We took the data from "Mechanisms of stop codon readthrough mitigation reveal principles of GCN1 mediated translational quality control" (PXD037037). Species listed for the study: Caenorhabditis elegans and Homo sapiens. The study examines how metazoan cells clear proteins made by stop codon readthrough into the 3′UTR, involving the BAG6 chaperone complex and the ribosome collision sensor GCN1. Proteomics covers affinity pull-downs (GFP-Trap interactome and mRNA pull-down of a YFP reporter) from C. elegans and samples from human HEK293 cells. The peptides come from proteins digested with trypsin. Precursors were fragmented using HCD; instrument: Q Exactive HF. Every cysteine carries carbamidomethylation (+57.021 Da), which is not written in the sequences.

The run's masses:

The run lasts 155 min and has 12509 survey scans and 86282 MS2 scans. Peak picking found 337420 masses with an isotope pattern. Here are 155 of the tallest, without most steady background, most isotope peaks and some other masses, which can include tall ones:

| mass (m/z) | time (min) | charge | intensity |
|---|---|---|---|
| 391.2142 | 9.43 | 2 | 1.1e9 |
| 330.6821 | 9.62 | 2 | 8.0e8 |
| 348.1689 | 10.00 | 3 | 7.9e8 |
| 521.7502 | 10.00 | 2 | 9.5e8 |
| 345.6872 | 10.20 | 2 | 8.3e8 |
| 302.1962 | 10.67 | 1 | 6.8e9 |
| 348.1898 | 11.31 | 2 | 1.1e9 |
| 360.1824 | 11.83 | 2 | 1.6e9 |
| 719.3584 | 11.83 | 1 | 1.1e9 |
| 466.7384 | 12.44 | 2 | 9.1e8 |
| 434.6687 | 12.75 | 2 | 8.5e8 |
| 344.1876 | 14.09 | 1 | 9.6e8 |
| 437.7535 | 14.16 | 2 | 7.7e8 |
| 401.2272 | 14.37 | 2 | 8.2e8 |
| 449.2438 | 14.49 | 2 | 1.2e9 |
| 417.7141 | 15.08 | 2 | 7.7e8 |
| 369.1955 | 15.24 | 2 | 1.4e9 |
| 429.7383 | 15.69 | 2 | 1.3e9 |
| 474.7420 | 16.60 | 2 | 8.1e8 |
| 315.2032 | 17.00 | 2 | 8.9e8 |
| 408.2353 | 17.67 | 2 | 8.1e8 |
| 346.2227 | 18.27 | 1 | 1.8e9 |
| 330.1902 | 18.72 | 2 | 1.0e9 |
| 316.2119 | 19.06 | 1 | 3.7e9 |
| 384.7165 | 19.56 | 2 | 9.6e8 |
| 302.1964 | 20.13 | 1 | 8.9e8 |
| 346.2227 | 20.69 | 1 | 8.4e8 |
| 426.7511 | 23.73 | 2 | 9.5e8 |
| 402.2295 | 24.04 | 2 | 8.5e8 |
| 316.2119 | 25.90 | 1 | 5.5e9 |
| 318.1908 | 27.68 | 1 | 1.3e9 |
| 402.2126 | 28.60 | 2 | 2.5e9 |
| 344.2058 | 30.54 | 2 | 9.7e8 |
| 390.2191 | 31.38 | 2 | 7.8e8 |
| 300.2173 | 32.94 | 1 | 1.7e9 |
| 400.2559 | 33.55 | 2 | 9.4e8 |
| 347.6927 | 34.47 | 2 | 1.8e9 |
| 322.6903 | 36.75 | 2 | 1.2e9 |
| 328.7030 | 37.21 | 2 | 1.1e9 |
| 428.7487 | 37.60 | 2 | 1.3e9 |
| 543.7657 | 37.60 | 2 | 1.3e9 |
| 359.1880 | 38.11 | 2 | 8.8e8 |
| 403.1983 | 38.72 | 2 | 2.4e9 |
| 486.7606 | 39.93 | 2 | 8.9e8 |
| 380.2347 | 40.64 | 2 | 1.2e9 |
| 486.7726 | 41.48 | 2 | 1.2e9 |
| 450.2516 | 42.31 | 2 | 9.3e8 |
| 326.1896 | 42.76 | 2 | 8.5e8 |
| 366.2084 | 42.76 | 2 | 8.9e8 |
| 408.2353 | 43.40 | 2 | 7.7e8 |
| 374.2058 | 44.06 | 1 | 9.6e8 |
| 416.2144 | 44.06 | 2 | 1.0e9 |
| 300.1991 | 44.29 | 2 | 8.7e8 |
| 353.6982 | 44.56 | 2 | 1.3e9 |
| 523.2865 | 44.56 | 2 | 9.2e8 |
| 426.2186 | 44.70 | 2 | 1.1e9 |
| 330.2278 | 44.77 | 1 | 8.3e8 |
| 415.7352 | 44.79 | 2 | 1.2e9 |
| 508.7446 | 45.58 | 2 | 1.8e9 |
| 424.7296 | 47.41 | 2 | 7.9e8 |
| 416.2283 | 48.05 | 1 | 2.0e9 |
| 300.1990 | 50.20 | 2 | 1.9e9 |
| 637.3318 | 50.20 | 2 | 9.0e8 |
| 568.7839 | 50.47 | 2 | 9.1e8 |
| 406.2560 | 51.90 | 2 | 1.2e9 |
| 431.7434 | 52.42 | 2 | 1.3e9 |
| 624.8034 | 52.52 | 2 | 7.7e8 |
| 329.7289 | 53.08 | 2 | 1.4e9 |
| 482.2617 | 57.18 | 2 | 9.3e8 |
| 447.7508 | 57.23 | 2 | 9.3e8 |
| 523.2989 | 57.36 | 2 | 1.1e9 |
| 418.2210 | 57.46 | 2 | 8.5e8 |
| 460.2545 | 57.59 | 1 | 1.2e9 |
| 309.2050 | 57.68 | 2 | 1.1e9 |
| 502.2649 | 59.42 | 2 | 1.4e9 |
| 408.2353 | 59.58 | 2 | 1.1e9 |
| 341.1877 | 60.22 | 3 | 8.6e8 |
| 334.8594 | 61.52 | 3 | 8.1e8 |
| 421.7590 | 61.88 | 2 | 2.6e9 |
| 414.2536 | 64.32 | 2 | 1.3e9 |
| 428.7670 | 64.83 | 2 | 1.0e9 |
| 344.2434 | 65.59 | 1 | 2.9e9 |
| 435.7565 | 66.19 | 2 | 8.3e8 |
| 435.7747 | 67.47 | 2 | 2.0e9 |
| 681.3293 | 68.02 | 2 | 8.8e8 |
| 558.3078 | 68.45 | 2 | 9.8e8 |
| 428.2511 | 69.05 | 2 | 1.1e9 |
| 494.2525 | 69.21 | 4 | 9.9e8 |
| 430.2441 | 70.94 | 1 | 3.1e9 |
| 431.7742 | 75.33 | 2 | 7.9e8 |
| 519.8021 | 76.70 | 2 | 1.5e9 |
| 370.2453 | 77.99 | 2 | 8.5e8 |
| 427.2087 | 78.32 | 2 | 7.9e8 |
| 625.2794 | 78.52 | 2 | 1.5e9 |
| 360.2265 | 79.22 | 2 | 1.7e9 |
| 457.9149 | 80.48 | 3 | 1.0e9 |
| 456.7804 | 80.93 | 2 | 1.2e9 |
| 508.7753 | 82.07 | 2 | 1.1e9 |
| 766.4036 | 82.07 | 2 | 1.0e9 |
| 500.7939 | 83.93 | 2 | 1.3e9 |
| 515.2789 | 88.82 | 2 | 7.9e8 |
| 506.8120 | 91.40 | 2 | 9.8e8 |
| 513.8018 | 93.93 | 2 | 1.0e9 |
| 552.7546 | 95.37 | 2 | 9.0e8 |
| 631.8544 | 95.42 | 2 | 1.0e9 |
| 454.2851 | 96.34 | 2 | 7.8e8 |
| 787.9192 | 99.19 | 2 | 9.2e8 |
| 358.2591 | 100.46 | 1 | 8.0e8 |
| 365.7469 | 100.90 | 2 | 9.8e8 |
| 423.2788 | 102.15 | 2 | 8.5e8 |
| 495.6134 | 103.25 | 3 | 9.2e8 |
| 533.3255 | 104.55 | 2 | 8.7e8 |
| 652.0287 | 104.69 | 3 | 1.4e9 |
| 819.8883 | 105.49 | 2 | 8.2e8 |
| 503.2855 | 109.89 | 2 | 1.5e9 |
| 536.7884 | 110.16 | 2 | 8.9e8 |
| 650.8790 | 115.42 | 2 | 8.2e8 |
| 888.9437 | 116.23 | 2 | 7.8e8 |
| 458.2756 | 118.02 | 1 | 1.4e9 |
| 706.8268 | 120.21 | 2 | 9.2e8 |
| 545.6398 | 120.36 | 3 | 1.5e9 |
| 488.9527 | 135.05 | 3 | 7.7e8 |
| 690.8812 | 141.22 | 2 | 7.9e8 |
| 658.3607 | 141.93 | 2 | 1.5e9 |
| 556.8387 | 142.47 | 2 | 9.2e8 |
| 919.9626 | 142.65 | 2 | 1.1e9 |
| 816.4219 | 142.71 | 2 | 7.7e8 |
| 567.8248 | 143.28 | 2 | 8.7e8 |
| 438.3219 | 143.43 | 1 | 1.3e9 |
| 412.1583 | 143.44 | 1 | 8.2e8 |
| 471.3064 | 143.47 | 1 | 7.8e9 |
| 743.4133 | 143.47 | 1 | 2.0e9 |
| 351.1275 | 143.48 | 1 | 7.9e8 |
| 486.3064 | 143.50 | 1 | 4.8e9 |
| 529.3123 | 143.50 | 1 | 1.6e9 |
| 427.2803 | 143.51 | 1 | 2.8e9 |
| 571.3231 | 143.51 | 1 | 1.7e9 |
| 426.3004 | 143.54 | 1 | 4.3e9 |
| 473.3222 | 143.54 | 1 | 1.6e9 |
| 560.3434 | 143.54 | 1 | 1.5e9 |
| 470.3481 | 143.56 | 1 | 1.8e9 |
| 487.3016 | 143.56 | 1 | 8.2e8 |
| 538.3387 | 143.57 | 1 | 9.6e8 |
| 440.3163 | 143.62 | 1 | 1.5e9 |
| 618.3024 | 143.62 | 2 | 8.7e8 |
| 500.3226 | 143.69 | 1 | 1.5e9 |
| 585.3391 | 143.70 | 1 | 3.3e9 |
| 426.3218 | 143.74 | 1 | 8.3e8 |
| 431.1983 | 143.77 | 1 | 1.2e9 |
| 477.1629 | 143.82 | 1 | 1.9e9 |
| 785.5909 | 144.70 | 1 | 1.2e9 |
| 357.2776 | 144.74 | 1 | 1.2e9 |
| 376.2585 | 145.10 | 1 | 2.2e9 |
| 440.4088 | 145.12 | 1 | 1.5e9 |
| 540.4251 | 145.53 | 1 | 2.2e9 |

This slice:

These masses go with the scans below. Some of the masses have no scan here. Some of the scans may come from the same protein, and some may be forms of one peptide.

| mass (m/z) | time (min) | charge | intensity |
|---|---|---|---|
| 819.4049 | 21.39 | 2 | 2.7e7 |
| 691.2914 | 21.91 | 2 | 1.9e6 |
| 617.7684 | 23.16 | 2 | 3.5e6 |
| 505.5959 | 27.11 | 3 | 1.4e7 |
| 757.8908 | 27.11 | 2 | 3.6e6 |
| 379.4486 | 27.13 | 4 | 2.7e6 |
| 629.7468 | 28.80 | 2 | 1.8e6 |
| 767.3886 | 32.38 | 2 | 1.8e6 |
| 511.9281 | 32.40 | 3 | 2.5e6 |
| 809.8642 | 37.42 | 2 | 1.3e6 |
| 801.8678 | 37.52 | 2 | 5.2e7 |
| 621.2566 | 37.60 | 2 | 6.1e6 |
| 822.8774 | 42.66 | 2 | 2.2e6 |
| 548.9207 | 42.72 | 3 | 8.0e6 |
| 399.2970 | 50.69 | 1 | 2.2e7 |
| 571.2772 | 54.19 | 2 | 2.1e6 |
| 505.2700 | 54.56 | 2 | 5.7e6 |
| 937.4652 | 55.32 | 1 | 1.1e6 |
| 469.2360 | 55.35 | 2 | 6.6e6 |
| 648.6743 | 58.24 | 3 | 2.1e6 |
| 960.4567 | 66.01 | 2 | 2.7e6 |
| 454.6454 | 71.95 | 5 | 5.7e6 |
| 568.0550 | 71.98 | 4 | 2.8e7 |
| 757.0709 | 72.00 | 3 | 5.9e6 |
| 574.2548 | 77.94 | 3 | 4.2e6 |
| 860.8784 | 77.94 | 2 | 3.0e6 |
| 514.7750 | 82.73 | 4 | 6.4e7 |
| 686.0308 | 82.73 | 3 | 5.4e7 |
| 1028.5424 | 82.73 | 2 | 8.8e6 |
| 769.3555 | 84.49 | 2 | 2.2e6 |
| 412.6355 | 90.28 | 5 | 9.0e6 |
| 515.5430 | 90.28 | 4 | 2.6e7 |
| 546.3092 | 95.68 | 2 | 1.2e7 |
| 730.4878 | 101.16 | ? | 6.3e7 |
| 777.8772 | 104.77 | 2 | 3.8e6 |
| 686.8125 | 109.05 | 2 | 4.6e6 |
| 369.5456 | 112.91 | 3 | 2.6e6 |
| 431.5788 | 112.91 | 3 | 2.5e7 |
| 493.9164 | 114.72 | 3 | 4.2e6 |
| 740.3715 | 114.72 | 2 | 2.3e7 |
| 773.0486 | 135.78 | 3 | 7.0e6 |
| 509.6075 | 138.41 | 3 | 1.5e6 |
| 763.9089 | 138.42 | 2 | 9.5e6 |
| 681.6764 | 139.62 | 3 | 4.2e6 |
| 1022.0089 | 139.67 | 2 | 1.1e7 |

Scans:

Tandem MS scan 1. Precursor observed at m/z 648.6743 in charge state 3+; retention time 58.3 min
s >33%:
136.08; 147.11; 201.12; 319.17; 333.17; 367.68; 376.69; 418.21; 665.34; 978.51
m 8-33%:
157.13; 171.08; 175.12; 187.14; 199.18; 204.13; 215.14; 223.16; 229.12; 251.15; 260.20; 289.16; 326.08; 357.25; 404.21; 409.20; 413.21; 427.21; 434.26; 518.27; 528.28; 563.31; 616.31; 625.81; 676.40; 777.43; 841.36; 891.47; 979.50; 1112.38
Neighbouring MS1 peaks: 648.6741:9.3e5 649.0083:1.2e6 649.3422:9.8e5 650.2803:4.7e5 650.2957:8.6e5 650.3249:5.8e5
Possible identities:
* LREEHSTISNTLETSVK [very strong, 99%]
Matched peaks: 147.11 (y1 +K), 434.26 (y4 +TSV), 563.31 (y5 +E), 676.40 (y6 +L), 777.43 (y7 +T), 891.47 (y8 +N), 978.51 (y9 +S), 528.28 (b4), 665.34 (b5 +H), 333.17 (b5²⁺), 376.69 (b6²⁺ +S), 427.21 (b7²⁺ +T), 367.68 (b6-H2O²⁺), 418.21 (b7-H2O²⁺), 518.27 (b9-H2O²⁺), 625.81 (b11-H2O²⁺), 187.14 (TI-CO internal), 201.12 (IS internal), 215.14 (TI internal)

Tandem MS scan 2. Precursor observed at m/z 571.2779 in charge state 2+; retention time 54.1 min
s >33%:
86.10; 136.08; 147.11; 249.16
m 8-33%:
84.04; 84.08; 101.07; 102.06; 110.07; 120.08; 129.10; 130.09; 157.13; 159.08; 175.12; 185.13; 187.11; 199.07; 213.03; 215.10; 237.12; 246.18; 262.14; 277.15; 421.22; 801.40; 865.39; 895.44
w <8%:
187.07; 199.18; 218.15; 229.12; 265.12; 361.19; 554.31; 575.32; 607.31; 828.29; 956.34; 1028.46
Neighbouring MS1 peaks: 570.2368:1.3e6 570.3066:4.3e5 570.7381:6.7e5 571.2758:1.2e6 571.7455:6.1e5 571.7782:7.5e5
Possible identities:
* LYEEIM(+15.99)EAK [very strong, 99%]
Matched peaks: 147.11 (y1 +K), 218.15 (y2 +A), 607.31 (y5 +IM(+15.99)E), 865.39 (y7 +EE), 1028.46 (y8 +Y), 277.15 (b2 +LY), 129.10 (y1-H2O), 130.09 (y1-NH3), 249.16 (a2), 84.04 (imm. E-H2O), 84.08 (imm. K-NH3), 86.10 (imm. L/I), 102.06 (imm. E), 136.08 (imm. Y)

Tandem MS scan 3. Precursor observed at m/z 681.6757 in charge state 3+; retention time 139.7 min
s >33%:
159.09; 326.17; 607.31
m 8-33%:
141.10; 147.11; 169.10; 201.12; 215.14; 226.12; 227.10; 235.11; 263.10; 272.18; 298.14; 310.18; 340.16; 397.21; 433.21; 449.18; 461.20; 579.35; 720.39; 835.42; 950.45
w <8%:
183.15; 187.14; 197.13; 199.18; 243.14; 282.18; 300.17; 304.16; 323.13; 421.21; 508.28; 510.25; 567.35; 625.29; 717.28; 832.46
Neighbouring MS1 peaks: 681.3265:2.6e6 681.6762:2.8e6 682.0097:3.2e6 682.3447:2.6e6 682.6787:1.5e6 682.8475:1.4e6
Possible identities:
* APIPEVPQNFDDIPAEYK [very strong, 99%]
Matched peaks: 147.11 (y1 +K), 310.18 (y2 +Y), 510.25 (y4 +AE), 607.31 (y5 +P), 304.16 (y5²⁺), 720.39 (y6 +I), 835.42 (y7 +D), 950.45 (y8 +D), 169.10 (b2 +AP), 282.18 (b3 +I), 508.28 (b5 +PE), 832.46 (b8 +VPQ), 421.21 (y3-H2O), 141.10 (a2), 298.14 (PAE internal), 326.17 (PEV internal), 397.21 (DIPA internal), 461.20 (PAEY internal), 717.28 (PQNFDD internal)

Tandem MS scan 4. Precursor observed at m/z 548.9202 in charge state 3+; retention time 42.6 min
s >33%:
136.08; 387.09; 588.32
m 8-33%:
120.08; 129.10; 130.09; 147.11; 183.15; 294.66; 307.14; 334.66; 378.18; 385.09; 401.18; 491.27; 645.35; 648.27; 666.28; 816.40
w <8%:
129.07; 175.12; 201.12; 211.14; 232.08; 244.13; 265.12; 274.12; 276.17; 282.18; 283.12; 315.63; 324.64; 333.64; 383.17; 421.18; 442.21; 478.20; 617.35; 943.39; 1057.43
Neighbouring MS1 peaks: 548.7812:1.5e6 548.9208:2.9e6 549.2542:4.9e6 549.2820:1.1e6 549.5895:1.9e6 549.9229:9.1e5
Possible identities:
* PGEHGSTYGGNPLACK [very strong, 99%]
Matched peaks: 147.11 (y1 +K), 307.14 (y2 +C), 378.18 (y3 +A), 491.27 (y4 +L), 588.32 (y5 +P), 294.66 (y5²⁺), 816.40 (y8 +GGN), 421.18 (b4), 478.20 (b5 +G), 283.12 (b6²⁺ +S), 666.28 (b7 +T), 333.64 (b7²⁺), 943.39 (b10 +YGG), 1057.43 (b11 +N), 129.10 (y1-H2O), 130.09 (y1-NH3), 274.12 (b6-H2O²⁺), 648.27 (b7-H2O), 324.64 (b7-H2O²⁺), 183.15 (PL-CO internal), 211.14 (PL internal), 232.08 (AC internal), 265.12 (TY internal), 282.18 (PLA internal), 383.17 (HGST internal), 442.21 (PLAC internal), 136.08 (imm. Y)

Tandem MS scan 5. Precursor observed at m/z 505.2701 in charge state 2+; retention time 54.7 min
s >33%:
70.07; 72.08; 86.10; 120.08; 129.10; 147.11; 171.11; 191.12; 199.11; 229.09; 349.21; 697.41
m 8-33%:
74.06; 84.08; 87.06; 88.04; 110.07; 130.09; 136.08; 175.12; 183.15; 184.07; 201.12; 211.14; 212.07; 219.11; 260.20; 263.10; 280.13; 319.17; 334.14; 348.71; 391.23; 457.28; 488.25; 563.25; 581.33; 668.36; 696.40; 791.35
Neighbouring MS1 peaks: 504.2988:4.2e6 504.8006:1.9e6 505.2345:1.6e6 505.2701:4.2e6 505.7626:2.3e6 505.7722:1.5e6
Possible identities:
* NNLSSAYLK [very strong, 99%]
Matched peaks: 147.11 (y1 +K), 260.20 (y2 +L), 581.33 (y5 +SAY), 668.36 (y6 +S), 229.09 (b2 +NN), 129.10 (y1-H2O), 130.09 (y1-NH3), 212.07 (b2-NH3), 87.06 (a1), 84.08 (imm. K-NH3), 86.10 (imm. L/I), 136.08 (imm. Y)

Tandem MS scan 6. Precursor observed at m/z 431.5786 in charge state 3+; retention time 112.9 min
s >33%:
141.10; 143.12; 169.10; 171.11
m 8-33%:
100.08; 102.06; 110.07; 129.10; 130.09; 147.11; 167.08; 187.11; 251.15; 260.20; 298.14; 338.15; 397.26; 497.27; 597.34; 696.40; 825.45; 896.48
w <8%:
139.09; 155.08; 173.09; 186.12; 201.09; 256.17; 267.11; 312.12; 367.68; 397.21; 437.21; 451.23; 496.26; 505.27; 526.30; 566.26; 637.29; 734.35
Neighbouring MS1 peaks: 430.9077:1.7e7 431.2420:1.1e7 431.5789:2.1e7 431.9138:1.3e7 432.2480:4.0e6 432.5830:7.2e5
Possible identities:
* GLIP(+15.99)AEVAEHLK [moderate, 75%]
Matched peaks: 147.11 (y1 +K), 260.20 (y2 +L), 397.26 (y3 +H), 526.30 (y4 +E), 597.34 (y5 +A), 825.45 (y7 +EV), 505.27 (y9²⁺ +P(+15.99)A), 171.11 (b2 +GL), 696.40 (b7), 896.48 (b9 +AE), 129.10 (y1-H2O), 130.09 (y1-NH3), 496.26 (y9-H2O²⁺), 143.12 (a2), 173.09 (AE-CO internal), 201.09 (AE internal), 251.15 (HL internal), 267.11 (EH internal), 338.15 (AEH internal), 437.21 (VAEH internal), 102.06 (imm. E), 110.07 (imm. H)

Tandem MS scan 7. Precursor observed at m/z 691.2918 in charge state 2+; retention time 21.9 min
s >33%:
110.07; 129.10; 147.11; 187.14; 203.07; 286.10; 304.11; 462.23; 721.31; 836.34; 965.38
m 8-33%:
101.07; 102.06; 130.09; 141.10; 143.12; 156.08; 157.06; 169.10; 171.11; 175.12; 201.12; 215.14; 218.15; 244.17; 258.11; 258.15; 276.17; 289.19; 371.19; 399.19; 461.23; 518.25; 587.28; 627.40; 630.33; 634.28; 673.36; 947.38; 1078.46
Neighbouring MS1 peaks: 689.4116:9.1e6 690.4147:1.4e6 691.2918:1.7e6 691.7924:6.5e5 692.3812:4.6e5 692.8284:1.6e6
Possible identities:
* SDTIEN(+0.98)SGDGETR [very strong, 99%]
Matched peaks: 175.12 (y1 +R), 276.17 (y2 +T), 462.23 (y4 +GE), 634.28 (y6 +GD), 721.31 (y7 +S), 836.34 (y8 +N(+0.98)), 965.38 (y9 +E), 1078.46 (y10 +I), 203.07 (b2 +SD), 304.11 (b3 +T), 947.38 (y9-H2O), 286.10 (b3-H2O), 399.19 (b4-H2O), 187.14 (TI-CO internal), 215.14 (TI internal), 102.06 (imm. E)

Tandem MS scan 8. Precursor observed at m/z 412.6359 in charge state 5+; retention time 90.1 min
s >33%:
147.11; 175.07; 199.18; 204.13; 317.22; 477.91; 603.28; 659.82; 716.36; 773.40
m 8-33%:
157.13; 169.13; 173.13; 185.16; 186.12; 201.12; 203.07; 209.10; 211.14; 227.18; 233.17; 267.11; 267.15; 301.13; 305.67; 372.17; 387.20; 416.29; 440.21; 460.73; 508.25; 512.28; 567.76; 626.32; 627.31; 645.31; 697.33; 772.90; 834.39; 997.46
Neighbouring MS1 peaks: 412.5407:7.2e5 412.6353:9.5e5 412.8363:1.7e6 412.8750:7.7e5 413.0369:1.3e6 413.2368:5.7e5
Possible identities:
* LLAHYHDNVRPDIVVLGK [strong, 90%]
Matched peaks: 147.11 (y1 +K), 204.13 (y2 +G), 317.22 (y3 +L), 416.29 (y4 +V), 227.18 (b2 +LL), 716.36 (b12²⁺), 477.91 (b12³⁺), 772.90 (b13²⁺ +I), 186.12 (y2-H2O), 199.18 (a2), 209.10 (AH internal), 301.13 (HY internal), 372.17 (AHY internal)

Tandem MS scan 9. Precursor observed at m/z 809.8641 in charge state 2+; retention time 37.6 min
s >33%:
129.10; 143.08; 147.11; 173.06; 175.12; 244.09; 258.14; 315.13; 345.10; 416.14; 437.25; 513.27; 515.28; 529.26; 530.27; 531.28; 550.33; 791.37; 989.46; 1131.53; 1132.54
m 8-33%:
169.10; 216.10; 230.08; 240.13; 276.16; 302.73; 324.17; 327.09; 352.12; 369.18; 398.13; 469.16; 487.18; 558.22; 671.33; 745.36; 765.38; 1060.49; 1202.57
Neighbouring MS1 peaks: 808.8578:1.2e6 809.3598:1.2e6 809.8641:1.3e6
Possible identities:
* GDGDAAAATTDAAP(+15.99)AAEK [moderate, 70%]
Matched peaks: 147.11 (y1 +K), 276.16 (y2 +E), 531.28 (y5 +P(+15.99)AA), 1132.54 (y12), 173.06 (b2 +GD), 230.08 (b3 +G), 345.10 (b4 +D), 416.14 (b5 +A), 487.18 (b6 +A), 558.22 (b7 +A), 129.10 (y1-H2O), 258.14 (y2-H2O), 513.27 (y5-H2O), 327.09 (b4-H2O), 398.13 (b5-H2O), 469.16 (b6-H2O), 244.09 (GDA internal), 315.13 (GDAA internal)

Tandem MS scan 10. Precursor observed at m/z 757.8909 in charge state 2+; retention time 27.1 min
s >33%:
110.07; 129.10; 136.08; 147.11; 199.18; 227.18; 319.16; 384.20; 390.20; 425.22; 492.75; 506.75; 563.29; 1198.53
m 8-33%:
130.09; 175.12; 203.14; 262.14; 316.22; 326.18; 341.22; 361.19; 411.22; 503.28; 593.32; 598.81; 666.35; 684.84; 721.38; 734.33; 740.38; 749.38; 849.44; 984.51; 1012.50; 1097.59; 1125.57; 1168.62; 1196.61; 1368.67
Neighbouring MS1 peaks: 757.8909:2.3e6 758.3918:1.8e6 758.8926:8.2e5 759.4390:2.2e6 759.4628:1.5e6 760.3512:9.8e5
Possible identities:
* GRELHQQYLAGDK [very strong, 98%]
Matched peaks: 147.11 (y1 +K), 262.14 (y2 +D), 319.16 (y3 +G), 390.20 (y4 +A), 503.28 (y5 +L), 666.35 (y6 +Y), 593.32 (b5), 721.38 (b6 +Q), 361.19 (b6²⁺), 849.44 (b7 +Q), 425.22 (b7²⁺), 1012.50 (b8 +Y), 506.75 (b8²⁺), 1125.57 (b9 +L), 563.29 (b9²⁺), 1196.61 (b10 +A), 598.81 (b10²⁺), 1368.67 (b12 +GD), 684.84 (b12²⁺), 129.10 (y1-H2O), 130.09 (y1-NH3), 1097.59 (a9), 1168.62 (a10), 749.38 (precursor-NH3²⁺), 110.07 (imm. H), 136.08 (imm. Y)

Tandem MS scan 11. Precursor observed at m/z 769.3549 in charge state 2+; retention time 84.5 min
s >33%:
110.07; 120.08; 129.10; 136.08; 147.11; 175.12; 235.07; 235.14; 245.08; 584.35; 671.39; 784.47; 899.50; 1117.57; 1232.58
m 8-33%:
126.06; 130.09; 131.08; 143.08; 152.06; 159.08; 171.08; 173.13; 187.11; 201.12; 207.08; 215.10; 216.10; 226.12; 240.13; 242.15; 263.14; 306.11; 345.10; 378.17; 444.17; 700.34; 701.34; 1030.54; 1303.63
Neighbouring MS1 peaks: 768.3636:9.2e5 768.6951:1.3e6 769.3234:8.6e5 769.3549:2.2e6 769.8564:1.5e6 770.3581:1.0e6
Possible identities:
* M(+15.99)SADSMDISPQAIR [very strong, 99%]
Matched peaks: 175.12 (y1 +R), 584.35 (y5), 671.39 (y6 +S), 784.47 (y7 +I), 899.50 (y8 +D), 1030.54 (y9 +M), 1117.57 (y10 +S), 1232.58 (y11 +D), 1303.63 (y12 +A), 235.07 (b2 +M(+15.99)S), 306.11 (b3 +A), 171.08 (b2-CH4SO), 444.17 (b5-CH4SO), 207.08 (a2)

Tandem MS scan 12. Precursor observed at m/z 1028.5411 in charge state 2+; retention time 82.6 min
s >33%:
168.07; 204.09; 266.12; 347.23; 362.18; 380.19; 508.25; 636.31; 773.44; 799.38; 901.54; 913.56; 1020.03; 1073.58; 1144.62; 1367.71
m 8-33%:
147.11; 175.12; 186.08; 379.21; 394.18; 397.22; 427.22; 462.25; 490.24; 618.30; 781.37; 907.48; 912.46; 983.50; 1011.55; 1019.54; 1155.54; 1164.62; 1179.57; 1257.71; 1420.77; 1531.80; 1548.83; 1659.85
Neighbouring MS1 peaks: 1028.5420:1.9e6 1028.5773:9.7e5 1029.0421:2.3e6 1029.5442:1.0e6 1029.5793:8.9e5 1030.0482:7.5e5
Possible identities:
* ELHQQYLAGDKPTLDSLK [very strong, 99%]
Matched peaks: 147.11 (y1 +K), 347.23 (y3 +SL), 462.25 (y4 +D), 773.44 (y7 +PTL), 901.54 (y8 +K), 1073.58 (y10 +GD), 1144.62 (y11 +A), 1257.71 (y12 +L), 1420.77 (y13 +Y), 1548.83 (y14 +Q), 907.48 (y16²⁺ +HQ), 380.19 (b3 +ELH), 508.25 (b4 +Q), 636.31 (b5 +Q), 799.38 (b6 +Y), 912.46 (b7 +L), 983.50 (b8 +A), 1155.54 (b10 +GD), 1531.80 (y14-NH3), 1659.85 (y15-NH3), 362.18 (b3-H2O), 490.24 (b4-H2O), 618.30 (b5-H2O), 781.37 (b6-H2O), 1019.54 (precursor-H2O²⁺), 1020.03 (precursor-NH3²⁺), 266.12 (HQ internal), 379.21 (LHQ internal), 394.18 (HQQ internal), 427.22 (PTLD internal)

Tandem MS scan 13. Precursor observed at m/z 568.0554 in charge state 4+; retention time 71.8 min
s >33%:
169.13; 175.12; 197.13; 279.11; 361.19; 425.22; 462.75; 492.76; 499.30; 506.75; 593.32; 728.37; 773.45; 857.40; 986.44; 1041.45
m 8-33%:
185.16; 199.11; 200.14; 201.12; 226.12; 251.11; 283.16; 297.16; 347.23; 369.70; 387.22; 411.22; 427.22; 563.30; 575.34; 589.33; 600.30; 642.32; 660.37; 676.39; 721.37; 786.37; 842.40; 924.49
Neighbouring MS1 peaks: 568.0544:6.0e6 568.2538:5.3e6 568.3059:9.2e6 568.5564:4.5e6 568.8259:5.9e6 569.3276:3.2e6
Against scan 12, this peptide measures about 213.12 Da heavier. The peaks in common include that scan's y3 and y7. Moved by the same mass: scan 12's b3 to 593.32 (b5 here), b4 to 721.37 (b6 here).
Possible identities:
* GRELHQQYLAGDKPTLDSLK [strong, 90%]
Matched peaks: 347.23 (y3 +SLK), 575.34 (y5 +LD), 676.39 (y6 +T), 773.45 (y7 +P), 387.22 (y7²⁺), 593.32 (b5), 297.16 (b5²⁺), 721.37 (b6 +Q), 361.19 (b6²⁺), 425.22 (b7²⁺ +Q), 506.75 (b8²⁺ +Y), 563.30 (b9²⁺ +L), 427.22 (PTLD internal)

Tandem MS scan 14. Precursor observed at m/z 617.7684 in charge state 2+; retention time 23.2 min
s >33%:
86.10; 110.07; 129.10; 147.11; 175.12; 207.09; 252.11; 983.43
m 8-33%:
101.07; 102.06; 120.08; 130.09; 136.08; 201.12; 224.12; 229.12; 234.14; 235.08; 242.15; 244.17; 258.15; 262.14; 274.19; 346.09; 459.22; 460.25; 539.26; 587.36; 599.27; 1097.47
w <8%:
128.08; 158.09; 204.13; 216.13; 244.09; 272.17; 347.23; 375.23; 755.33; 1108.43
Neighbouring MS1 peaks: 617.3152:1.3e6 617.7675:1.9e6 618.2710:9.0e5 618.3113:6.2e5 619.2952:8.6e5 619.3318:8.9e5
Possible identities:
* HNPMSEYNSR [very strong, 99%]
Matched peaks: 175.12 (y1 +R), 539.26 (y4 +YNS), 755.33 (y6 +SE), 983.43 (y8 +PM), 1097.47 (y9 +N), 252.11 (b2 +HN), 158.09 (y1-NH3), 235.08 (b2-NH3), 224.12 (a2), 102.06 (imm. E), 110.07 (imm. H), 136.08 (imm. Y)

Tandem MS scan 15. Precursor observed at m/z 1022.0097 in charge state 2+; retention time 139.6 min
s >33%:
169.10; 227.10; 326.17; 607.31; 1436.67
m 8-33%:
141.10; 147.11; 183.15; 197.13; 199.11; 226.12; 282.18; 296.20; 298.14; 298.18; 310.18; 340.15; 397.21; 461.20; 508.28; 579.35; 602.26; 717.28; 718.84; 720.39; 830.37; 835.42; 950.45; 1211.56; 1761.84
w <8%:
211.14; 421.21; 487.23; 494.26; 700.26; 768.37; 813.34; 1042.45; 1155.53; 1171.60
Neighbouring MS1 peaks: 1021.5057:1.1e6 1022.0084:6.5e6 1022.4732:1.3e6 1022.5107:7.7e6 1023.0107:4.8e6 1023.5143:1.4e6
Same neutral mass as scan 3, in a different charge state and at about the same time. Shared peaks include scan 3's b3, b5, y1, y2, y5, y6, y7 and y8.
Possible identities:
* APIPEVPQNFDDIPAEYK [very strong, 99%]
Matched peaks: 147.11 (y1 +K), 310.18 (y2 +Y), 607.31 (y5 +PAE), 720.39 (y6 +I), 835.42 (y7 +D), 950.45 (y8 +D), 1211.56 (y10 +NF), 1436.67 (y12 +PQ), 718.84 (y12²⁺), 768.37 (y13²⁺ +V), 1761.84 (y15 +PE), 169.10 (b2 +AP), 282.18 (b3 +I), 508.28 (b5 +PE), 421.21 (y3-H2O), 141.10 (a2), 183.15 (PI-CO internal), 197.13 (VP internal), 199.11 (PE-CO internal), 211.14 (PI internal), 226.12 (PQ internal), 227.10 (PE internal), 298.14 (PAE internal), 326.17 (PEV internal), 397.21 (DIPA internal), 461.20 (PAEY internal), 487.23 (PQNF internal), 602.26 (PQNFD internal), 717.28 (PQNFDD internal)

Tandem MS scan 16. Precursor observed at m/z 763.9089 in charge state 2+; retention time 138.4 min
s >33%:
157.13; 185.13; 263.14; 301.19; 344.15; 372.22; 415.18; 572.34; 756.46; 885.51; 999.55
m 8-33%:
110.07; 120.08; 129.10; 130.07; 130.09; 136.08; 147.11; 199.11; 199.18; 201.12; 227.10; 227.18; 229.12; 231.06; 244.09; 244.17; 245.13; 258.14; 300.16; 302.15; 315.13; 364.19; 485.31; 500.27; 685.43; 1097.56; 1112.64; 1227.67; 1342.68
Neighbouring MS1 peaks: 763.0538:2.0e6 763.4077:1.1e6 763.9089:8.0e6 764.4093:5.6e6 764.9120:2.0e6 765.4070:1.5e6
Possible identities:
* ALDDLNEALSLAGPK [very strong, 99%]
Matched peaks: 147.11 (y1 +K), 244.17 (y2 +P), 301.19 (y3 +G), 372.22 (y4 +A), 485.31 (y5 +L), 572.34 (y6 +S), 685.43 (y7 +L), 756.46 (y8 +A), 885.51 (y9 +E), 999.55 (y10 +N), 1112.64 (y11 +L), 1342.68 (y13 +DD), 185.13 (b2 +AL), 300.16 (b3 +D), 415.18 (b4 +D), 129.10 (y1-H2O), 130.09 (y1-NH3), 157.13 (a2), 201.12 (LS internal), 229.12 (LD internal), 231.06 (DD internal), 244.09 (NE internal), 315.13 (NEA internal), 344.15 (LDD internal)

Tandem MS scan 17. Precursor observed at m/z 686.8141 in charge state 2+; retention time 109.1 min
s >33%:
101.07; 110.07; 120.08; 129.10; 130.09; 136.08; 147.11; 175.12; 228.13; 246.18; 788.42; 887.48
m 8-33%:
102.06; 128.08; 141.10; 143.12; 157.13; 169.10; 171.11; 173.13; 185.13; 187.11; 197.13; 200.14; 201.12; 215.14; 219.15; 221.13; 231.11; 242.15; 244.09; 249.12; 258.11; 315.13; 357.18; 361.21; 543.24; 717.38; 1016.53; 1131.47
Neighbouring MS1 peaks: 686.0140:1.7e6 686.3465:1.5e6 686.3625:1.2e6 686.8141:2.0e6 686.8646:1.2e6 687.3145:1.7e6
Possible identities: not identified

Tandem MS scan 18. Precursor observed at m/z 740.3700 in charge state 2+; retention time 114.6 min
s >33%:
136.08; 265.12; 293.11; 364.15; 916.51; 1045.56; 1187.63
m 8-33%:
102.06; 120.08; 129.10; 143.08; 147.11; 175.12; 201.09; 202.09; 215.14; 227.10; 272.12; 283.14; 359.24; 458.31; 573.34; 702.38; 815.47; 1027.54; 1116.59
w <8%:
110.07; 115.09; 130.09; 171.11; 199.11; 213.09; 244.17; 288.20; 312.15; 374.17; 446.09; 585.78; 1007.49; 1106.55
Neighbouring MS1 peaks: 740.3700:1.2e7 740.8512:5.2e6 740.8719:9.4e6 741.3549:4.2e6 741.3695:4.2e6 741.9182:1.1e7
Possible identities:
* YEAAETLEDVALR [very strong, 99%]
Matched peaks: 175.12 (y1 +R), 288.20 (y2 +L), 359.24 (y3 +A), 458.31 (y4 +V), 573.34 (y5 +D), 702.38 (y6 +E), 815.47 (y7 +L), 916.51 (y8 +T), 1045.56 (y9 +E), 1116.59 (y10 +A), 1187.63 (y11 +A), 293.11 (b2 +YE), 364.15 (b3 +A), 1027.54 (y9-H2O), 265.12 (a2), 115.09 (AA-CO internal), 143.08 (AA internal), 171.11 (VA internal), 201.09 (EA internal), 215.14 (TL internal), 272.12 (EAA internal), 102.06 (imm. E), 136.08 (imm. Y)

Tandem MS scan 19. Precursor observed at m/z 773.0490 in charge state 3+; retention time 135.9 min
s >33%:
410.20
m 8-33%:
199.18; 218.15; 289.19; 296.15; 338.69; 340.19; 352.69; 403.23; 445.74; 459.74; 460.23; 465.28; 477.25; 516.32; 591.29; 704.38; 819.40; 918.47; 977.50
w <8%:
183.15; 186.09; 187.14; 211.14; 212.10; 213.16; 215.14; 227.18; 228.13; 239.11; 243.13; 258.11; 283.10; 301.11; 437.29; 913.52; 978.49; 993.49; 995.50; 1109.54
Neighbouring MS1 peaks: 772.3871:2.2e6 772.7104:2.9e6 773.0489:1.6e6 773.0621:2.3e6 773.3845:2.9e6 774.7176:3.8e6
Possible identities: unassigned

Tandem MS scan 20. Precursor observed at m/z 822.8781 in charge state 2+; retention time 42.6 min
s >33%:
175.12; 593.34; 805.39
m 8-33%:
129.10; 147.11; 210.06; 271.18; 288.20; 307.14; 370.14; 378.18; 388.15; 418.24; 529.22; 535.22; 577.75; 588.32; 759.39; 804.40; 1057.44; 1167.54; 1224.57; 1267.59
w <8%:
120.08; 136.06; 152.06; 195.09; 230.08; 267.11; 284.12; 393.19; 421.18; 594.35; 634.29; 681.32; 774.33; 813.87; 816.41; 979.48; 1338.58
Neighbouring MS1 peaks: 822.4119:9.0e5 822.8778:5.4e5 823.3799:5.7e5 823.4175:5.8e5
The same neutral mass as scan 4, at another charge and at about the same time. The peaks in common include that scan's b4, b11, y1, y2, y3, y5 and y8.
Possible identities:
* PGEHGSTYGGNPLACK [very strong, 99%]
Matched peaks: 147.11 (y1 +K), 307.14 (y2 +C), 378.18 (y3 +A), 588.32 (y5 +PL), 759.39 (y7 +GN), 816.41 (y8 +G), 979.48 (y9 +Y), 1167.54 (y11 +ST), 1224.57 (y12 +G), 681.32 (y13²⁺ +H), 284.12 (b3 +PGE), 421.18 (b4 +H), 1057.44 (b11), 529.22 (b11²⁺), 577.75 (b12²⁺ +P), 1267.59 (b13 +L), 634.29 (b13²⁺), 1338.58 (b14 +A), 129.10 (y1-H2O), 393.19 (a4), 813.87 (precursor-H2O²⁺)

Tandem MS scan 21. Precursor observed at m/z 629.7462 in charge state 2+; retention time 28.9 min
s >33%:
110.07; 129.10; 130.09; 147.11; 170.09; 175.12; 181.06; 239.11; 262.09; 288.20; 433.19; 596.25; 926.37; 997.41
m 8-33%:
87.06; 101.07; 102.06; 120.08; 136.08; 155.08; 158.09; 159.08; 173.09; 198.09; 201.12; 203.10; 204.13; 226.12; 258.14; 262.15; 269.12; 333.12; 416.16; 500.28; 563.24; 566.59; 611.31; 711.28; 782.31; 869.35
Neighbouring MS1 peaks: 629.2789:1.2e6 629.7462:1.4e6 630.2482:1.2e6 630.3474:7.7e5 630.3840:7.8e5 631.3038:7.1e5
Possible identities: unidentified

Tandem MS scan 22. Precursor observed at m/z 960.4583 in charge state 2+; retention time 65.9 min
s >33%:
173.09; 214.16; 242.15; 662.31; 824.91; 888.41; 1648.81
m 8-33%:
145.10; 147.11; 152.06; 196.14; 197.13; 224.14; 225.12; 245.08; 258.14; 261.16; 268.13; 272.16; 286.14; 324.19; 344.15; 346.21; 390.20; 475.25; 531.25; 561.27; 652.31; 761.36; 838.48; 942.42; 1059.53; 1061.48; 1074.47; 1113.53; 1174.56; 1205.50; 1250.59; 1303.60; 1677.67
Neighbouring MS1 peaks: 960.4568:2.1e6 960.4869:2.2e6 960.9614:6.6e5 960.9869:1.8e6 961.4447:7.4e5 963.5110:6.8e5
Possible identities:
* LQQSEQM(+15.99)VAQLEEENK [strong, 90%]
Matched peaks: 147.11 (y1 +K), 261.16 (y2 +N), 390.20 (y3 +E), 761.36 (y6 +LEE), 1059.53 (y9 +VAQ), 242.15 (b2 +LQ), 224.14 (b2-H2O), 225.12 (b2-NH3), 214.16 (a2)

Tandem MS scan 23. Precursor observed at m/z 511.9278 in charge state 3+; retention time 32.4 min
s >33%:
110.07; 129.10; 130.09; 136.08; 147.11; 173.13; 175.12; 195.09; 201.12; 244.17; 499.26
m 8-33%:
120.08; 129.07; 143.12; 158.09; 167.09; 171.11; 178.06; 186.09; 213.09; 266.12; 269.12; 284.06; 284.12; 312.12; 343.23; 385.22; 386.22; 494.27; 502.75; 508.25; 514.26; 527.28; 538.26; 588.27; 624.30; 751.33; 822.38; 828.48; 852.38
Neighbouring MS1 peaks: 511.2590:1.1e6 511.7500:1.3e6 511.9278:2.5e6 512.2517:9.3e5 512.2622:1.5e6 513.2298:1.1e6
Possible identities:
* RVENPPENAPDAPK [strong, 90%]
Matched peaks: 147.11 (y1 +K), 244.17 (y2 +P), 527.28 (y5 +PDA), 385.22 (b3 +RVE), 499.26 (b4 +N), 129.10 (y1-H2O), 130.09 (y1-NH3), 120.08 (b2-NH3²⁺), 284.12 (APD internal)

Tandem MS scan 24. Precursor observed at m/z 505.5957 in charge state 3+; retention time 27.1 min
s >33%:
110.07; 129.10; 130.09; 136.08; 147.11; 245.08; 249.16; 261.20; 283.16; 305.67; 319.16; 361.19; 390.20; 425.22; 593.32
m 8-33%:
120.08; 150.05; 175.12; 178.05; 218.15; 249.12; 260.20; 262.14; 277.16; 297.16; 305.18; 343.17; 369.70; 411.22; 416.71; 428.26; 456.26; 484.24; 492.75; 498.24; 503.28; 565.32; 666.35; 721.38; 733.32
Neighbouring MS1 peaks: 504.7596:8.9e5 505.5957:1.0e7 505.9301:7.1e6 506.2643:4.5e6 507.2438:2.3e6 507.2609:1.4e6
The same neutral mass as scan 10, at another charge and at about the same time. Recurring here: scan 10's b6²⁺, b7²⁺, y1, y2, y3, y4, y5 and y6.
Possible identities:
* GRELHQQYLAGDK [very strong, 99%]
Matched peaks: 147.11 (y1 +K), 262.14 (y2 +D), 319.16 (y3 +G), 390.20 (y4 +A), 503.28 (y5 +L), 666.35 (y6 +Y), 343.17 (b3 +GRE), 456.26 (b4 +L), 593.32 (b5 +H), 297.16 (b5²⁺), 721.38 (b6 +Q), 361.19 (b6²⁺), 425.22 (b7²⁺ +Q), 129.10 (y1-H2O), 130.09 (y1-NH3), 416.71 (b7-NH3²⁺), 498.24 (b8-NH3²⁺), 428.26 (a4), 565.32 (a5), 249.16 (YL-CO internal), 277.16 (YL internal), 110.07 (imm. H), 136.08 (imm. Y)

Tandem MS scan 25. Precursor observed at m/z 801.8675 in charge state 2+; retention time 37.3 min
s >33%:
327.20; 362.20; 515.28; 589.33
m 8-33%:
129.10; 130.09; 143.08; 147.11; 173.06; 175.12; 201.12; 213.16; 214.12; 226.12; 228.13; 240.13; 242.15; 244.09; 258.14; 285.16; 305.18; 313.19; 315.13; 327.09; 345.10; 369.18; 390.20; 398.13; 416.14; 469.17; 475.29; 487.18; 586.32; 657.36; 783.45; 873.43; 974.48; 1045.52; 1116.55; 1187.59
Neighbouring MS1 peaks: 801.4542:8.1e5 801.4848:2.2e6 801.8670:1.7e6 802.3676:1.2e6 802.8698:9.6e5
Possible identities:
* GDGDAAAATTDAAPAAEK [very strong, 99%]
Matched peaks: 147.11 (y1 +K), 515.28 (y5), 586.32 (y6 +A), 657.36 (y7 +A), 873.43 (y9 +TD), 974.48 (y10 +T), 1045.52 (y11 +A), 1116.55 (y12 +A), 1187.59 (y13 +A), 173.06 (b2 +GD), 345.10 (b4 +GD), 416.14 (b5 +A), 487.18 (b6 +A), 129.10 (y1-H2O), 130.09 (y1-NH3), 258.14 (y2-H2O), 327.09 (b4-H2O), 398.13 (b5-H2O), 469.17 (b6-H2O), 143.08 (AA internal), 214.12 (AAA internal), 240.13 (AAP internal), 244.09 (GDA internal), 285.16 (AAAA internal), 315.13 (GDAA internal), 369.18 (PAAE internal)

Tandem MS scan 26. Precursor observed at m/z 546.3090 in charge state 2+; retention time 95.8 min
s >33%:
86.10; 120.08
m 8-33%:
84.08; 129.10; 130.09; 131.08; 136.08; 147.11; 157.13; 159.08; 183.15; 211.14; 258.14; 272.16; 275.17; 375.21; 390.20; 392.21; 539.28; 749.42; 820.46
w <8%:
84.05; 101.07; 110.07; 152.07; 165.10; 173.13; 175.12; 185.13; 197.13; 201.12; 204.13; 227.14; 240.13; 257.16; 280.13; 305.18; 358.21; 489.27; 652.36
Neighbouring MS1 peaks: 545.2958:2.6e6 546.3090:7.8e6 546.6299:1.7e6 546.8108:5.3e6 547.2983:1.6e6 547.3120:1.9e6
Possible identities:
* SAIAPIFSTGK [very strong, 99%]
Matched peaks: 147.11 (y1 +K), 204.13 (y2 +G), 305.18 (y3 +T), 392.21 (y4 +S), 539.28 (y5 +F), 652.36 (y6 +I), 749.42 (y7 +P), 375.21 (y7²⁺), 820.46 (y8 +A), 159.08 (b2 +SA), 272.16 (b3 +I), 129.10 (y1-H2O), 130.09 (y1-NH3), 131.08 (a2), 157.13 (AI-CO internal), 183.15 (PI-CO internal), 185.13 (AI internal), 211.14 (PI internal), 358.21 (PIF internal), 84.08 (imm. K-NH3), 86.10 (imm. L/I), 120.08 (imm. F)

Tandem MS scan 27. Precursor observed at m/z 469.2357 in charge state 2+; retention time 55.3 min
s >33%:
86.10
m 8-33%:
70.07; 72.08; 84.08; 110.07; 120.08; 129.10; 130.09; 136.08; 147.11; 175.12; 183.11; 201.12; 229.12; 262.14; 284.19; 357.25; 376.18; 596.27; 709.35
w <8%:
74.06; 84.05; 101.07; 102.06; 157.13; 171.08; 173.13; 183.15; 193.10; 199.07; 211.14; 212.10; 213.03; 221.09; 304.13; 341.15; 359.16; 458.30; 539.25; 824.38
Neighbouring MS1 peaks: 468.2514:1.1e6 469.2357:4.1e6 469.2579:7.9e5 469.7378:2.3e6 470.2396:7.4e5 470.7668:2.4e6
Possible identities:
* LDIGYNDK [very strong, 99%]
Matched peaks: 147.11 (y1 +K), 262.14 (y2 +D), 376.18 (y3 +N), 539.25 (y4 +Y), 596.27 (y5 +G), 709.35 (y6 +I), 824.38 (y7 +D), 229.12 (b2 +LD), 129.10 (y1-H2O), 130.09 (y1-NH3), 359.16 (y3-NH3), 201.12 (a2), 193.10 (GY-CO internal), 221.09 (GY internal), 84.08 (imm. K-NH3), 86.10 (imm. L/I), 136.08 (imm. Y)

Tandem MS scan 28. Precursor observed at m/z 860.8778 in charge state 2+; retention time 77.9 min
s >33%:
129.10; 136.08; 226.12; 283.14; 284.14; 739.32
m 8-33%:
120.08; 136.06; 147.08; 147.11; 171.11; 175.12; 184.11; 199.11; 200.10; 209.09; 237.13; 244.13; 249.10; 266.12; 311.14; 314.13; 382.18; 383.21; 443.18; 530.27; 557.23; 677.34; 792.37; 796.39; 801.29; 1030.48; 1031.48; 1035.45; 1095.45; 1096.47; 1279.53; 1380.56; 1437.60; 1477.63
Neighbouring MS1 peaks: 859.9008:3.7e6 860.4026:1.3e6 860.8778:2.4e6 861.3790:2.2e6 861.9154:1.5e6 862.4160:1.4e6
Possible identities:
* DKPTDENEDFFVHQ [very strong, 99%]
Matched peaks: 147.08 (y1 +Q), 284.14 (y2 +H), 383.21 (y3 +V), 530.27 (y4 +F), 677.34 (y5 +F), 792.37 (y6 +D), 1035.45 (y8 +NE), 1279.53 (y10 +DE), 1380.56 (y11 +T), 1477.63 (y12 +P), 739.32 (y12²⁺), 244.13 (b2 +DK), 1437.60 (b12), 266.12 (y2-H2O), 226.12 (b2-H2O), 171.11 (PT-CO internal), 199.11 (PT internal), 237.13 (VH internal), 314.13 (PTD internal), 443.18 (PTDE internal), 120.08 (imm. F)

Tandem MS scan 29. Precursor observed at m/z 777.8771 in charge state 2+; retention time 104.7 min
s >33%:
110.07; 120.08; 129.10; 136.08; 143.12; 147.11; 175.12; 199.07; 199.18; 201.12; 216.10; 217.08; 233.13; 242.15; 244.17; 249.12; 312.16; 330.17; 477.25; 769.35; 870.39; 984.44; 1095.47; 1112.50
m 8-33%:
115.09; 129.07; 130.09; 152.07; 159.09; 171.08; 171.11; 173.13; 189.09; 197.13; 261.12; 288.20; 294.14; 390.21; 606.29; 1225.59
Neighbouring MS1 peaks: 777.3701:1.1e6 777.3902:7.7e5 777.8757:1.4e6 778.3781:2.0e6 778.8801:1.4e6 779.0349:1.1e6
Possible identities:
* ESLLQNTYESGWK [very strong, 99%]
Matched peaks: 147.11 (y1 +K), 390.21 (y3 +GW), 477.25 (y4 +S), 606.29 (y5 +E), 769.35 (y6 +Y), 870.39 (y7 +T), 984.44 (y8 +N), 1112.50 (y9 +Q), 1225.59 (y10 +L), 217.08 (b2 +ES), 330.17 (b3 +L), 129.10 (y1-H2O), 130.09 (y1-NH3), 1095.47 (y9-NH3), 199.07 (b2-H2O), 312.16 (b3-H2O), 189.09 (a2), 173.13 (SL-CO internal), 201.12 (SL internal), 216.10 (NT internal), 242.15 (LQ internal), 136.08 (imm. Y), 159.09 (imm. W)

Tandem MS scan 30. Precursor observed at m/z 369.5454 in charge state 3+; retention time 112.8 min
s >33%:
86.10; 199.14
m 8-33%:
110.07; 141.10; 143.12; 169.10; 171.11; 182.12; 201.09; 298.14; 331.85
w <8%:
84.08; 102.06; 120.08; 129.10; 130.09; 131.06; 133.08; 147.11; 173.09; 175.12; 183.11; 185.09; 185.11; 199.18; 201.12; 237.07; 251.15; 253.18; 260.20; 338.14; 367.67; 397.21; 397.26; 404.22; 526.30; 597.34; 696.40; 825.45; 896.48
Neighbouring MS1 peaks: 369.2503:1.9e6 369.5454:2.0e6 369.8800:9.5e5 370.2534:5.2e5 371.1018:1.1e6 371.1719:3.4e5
Possible identities:
* IPAEVAEHLK [very strong, 99%]
Matched peaks: 147.11 (y1 +K), 260.20 (y2 +L), 397.26 (y3 +H), 526.30 (y4 +E), 597.34 (y5 +A), 696.40 (y6 +V), 825.45 (y7 +E), 896.48 (y8 +A), 331.85 (y9³⁺ +P), 129.10 (y1-H2O), 130.09 (y1-NH3), 404.22 (y7-H2O²⁺), 298.14 (PAE internal), 338.14 (AEH internal), 397.21 (PAEV internal), 84.08 (imm. K-NH3), 86.10 (imm. L/I), 102.06 (imm. E), 110.07 (imm. H)

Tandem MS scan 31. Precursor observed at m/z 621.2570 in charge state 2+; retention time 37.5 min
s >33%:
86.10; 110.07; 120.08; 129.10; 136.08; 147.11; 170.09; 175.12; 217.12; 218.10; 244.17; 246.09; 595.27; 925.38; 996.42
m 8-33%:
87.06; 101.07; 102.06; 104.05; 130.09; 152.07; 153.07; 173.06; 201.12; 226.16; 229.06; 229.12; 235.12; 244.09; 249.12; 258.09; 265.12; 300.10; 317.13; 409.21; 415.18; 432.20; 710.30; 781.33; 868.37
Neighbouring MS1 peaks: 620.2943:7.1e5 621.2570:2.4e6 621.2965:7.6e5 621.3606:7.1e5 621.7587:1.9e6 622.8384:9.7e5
Possible identities:
* NMAGSADYPCR [very strong, 99%]
Matched peaks: 175.12 (y1 +R), 432.20 (y3 +PC), 595.27 (y4 +Y), 710.30 (y5 +D), 781.33 (y6 +A), 868.37 (y7 +S), 925.38 (y8 +G), 996.42 (y9 +A), 246.09 (b2 +NM), 317.13 (b3 +A), 415.18 (y3-NH3), 229.06 (b2-NH3), 300.10 (b3-NH3), 87.06 (a1), 218.10 (a2), 258.09 (PC internal), 104.05 (imm. M), 136.08 (imm. Y)

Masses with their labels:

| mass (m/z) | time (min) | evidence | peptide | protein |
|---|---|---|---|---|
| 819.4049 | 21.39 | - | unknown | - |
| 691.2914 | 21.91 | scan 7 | SDTIEN(+0.98)SGDGETR | cey-4 |
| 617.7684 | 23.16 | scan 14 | HNPMSEYNSR | C16C10.4 |
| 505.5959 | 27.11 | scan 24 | GRELHQQYLAGDK | far-2 |
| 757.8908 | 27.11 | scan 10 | GRELHQQYLAGDK | far-2 |
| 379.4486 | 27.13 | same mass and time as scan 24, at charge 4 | GRELHQQYLAGDK | far-2 |
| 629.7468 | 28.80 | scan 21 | unknown | - |
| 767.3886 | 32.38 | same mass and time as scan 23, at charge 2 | RVENPPENAPDAPK | cyn-15 |
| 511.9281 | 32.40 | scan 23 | RVENPPENAPDAPK | cyn-15 |
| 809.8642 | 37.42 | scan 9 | GDGDAAAATTDAAP(+15.99)AAEK (uncertain) | cey-4, if the peptide is right |
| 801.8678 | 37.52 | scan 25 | GDGDAAAATTDAAPAAEK | cey-4 |
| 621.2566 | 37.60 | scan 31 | NMAGSADYPCR | Transmembrane 9 superfamily member (U4PRX8) |
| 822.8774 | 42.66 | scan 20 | PGEHGSTYGGNPLACK | oatr-1 |
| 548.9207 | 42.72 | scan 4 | PGEHGSTYGGNPLACK | oatr-1 |
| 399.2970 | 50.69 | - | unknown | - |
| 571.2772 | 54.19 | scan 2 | LYEEIM(+15.99)EAK | cyp-25a3 |
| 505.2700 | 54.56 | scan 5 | NNLSSAYLK | klc-2 |
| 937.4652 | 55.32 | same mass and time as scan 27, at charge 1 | LDIGYNDK | Transmembrane 9 superfamily member (U4PRX8) |
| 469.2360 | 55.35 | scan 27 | LDIGYNDK | Transmembrane 9 superfamily member (U4PRX8) |
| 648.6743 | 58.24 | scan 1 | LREEHSTISNTLETSVK | klc-2 |
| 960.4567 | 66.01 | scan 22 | LQQSEQM(+15.99)VAQLEEENK | klc-2 |
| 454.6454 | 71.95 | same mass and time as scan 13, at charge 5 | GRELHQQYLAGDKPTLDSLK | far-2 |
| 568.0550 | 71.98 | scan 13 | GRELHQQYLAGDKPTLDSLK | far-2 |
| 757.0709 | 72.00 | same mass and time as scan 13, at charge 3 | GRELHQQYLAGDKPTLDSLK | far-2 |
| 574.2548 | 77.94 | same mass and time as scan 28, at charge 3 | DKPTDENEDFFVHQ | cey-4 |
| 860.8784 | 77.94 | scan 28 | DKPTDENEDFFVHQ | cey-4 |
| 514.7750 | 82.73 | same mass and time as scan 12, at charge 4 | ELHQQYLAGDKPTLDSLK | far-2 |
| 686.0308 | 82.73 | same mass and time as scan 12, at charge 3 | ELHQQYLAGDKPTLDSLK | far-2 |
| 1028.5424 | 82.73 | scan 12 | ELHQQYLAGDKPTLDSLK | far-2 |
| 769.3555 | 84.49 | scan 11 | M(+15.99)SADSMDISPQAIR | egg-1 |
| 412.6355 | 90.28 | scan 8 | LLAHYHDNVRPDIVVLGK | oatr-1 |
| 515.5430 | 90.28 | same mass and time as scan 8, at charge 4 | LLAHYHDNVRPDIVVLGK | oatr-1 |
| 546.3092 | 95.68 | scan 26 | SAIAPIFSTGK | cyp-25a3 |
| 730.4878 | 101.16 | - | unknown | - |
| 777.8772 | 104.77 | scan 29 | ESLLQNTYESGWK | cyp-25a3 |
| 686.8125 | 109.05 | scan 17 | unknown | - |
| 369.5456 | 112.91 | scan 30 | IPAEVAEHLK | far-2 |
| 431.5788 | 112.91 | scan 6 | GLIP(+15.99)AEVAEHLK (uncertain) | far-2, if the peptide is right |
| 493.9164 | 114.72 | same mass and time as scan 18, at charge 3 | YEAAETLEDVALR | klc-2 |
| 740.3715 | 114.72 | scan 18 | YEAAETLEDVALR | klc-2 |
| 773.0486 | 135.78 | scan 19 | unknown | - |
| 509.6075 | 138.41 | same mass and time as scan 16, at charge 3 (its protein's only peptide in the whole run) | ALDDLNEALSLAGPK | ttc-36 (rests on one peptide) |
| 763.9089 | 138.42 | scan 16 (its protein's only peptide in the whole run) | ALDDLNEALSLAGPK | ttc-36 (rests on one peptide) |
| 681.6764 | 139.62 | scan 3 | APIPEVPQNFDDIPAEYK | far-2 |
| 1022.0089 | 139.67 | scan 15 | APIPEVPQNFDDIPAEYK | far-2 |

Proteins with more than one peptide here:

- Scans 1, 5, 18 and 22: 4 peptides of Kinesin light chain (klc-2, P46822). These scans cover residues 23-39, 115-130, 378-386 and 472-484 of its 540 residues.
- Scans 2, 26 and 29: 3 peptides of Cytochrome P450 (cyp-25a3, Q1HB05). These scans cover residues 123-135, 139-149 and 337-345 of its 502 residues.
- Scans 3, 10, 12, 13, 15, 24 and 30: 5 peptides of Fatty-acid and retinol-binding protein 2 (far-2, P34383). These scans cover residues 18-35, 38-47 and 117-136 of its 182 residues. Scan 6 may belong here too.
- Scans 4, 8 and 20: 2 peptides of Probable ornithine aminotransferase, mitochondrial (oatr-1, Q18040). These scans cover residues 256-273 and 297-312 of its 422 residues.
- Scans 7, 25 and 28: 3 peptides of CSD domain-containing protein (cey-4, G5EDV3). These scans cover residues 108-121, 216-228 and 249-266 of its 294 residues. Scan 9 may belong here too.
- Scans 27 and 31: 2 peptides of Transmembrane 9 superfamily member (CELE_Y41D4A.4, U4PRX8). These scans cover residues 152-159 and 410-420 of its 589 residues.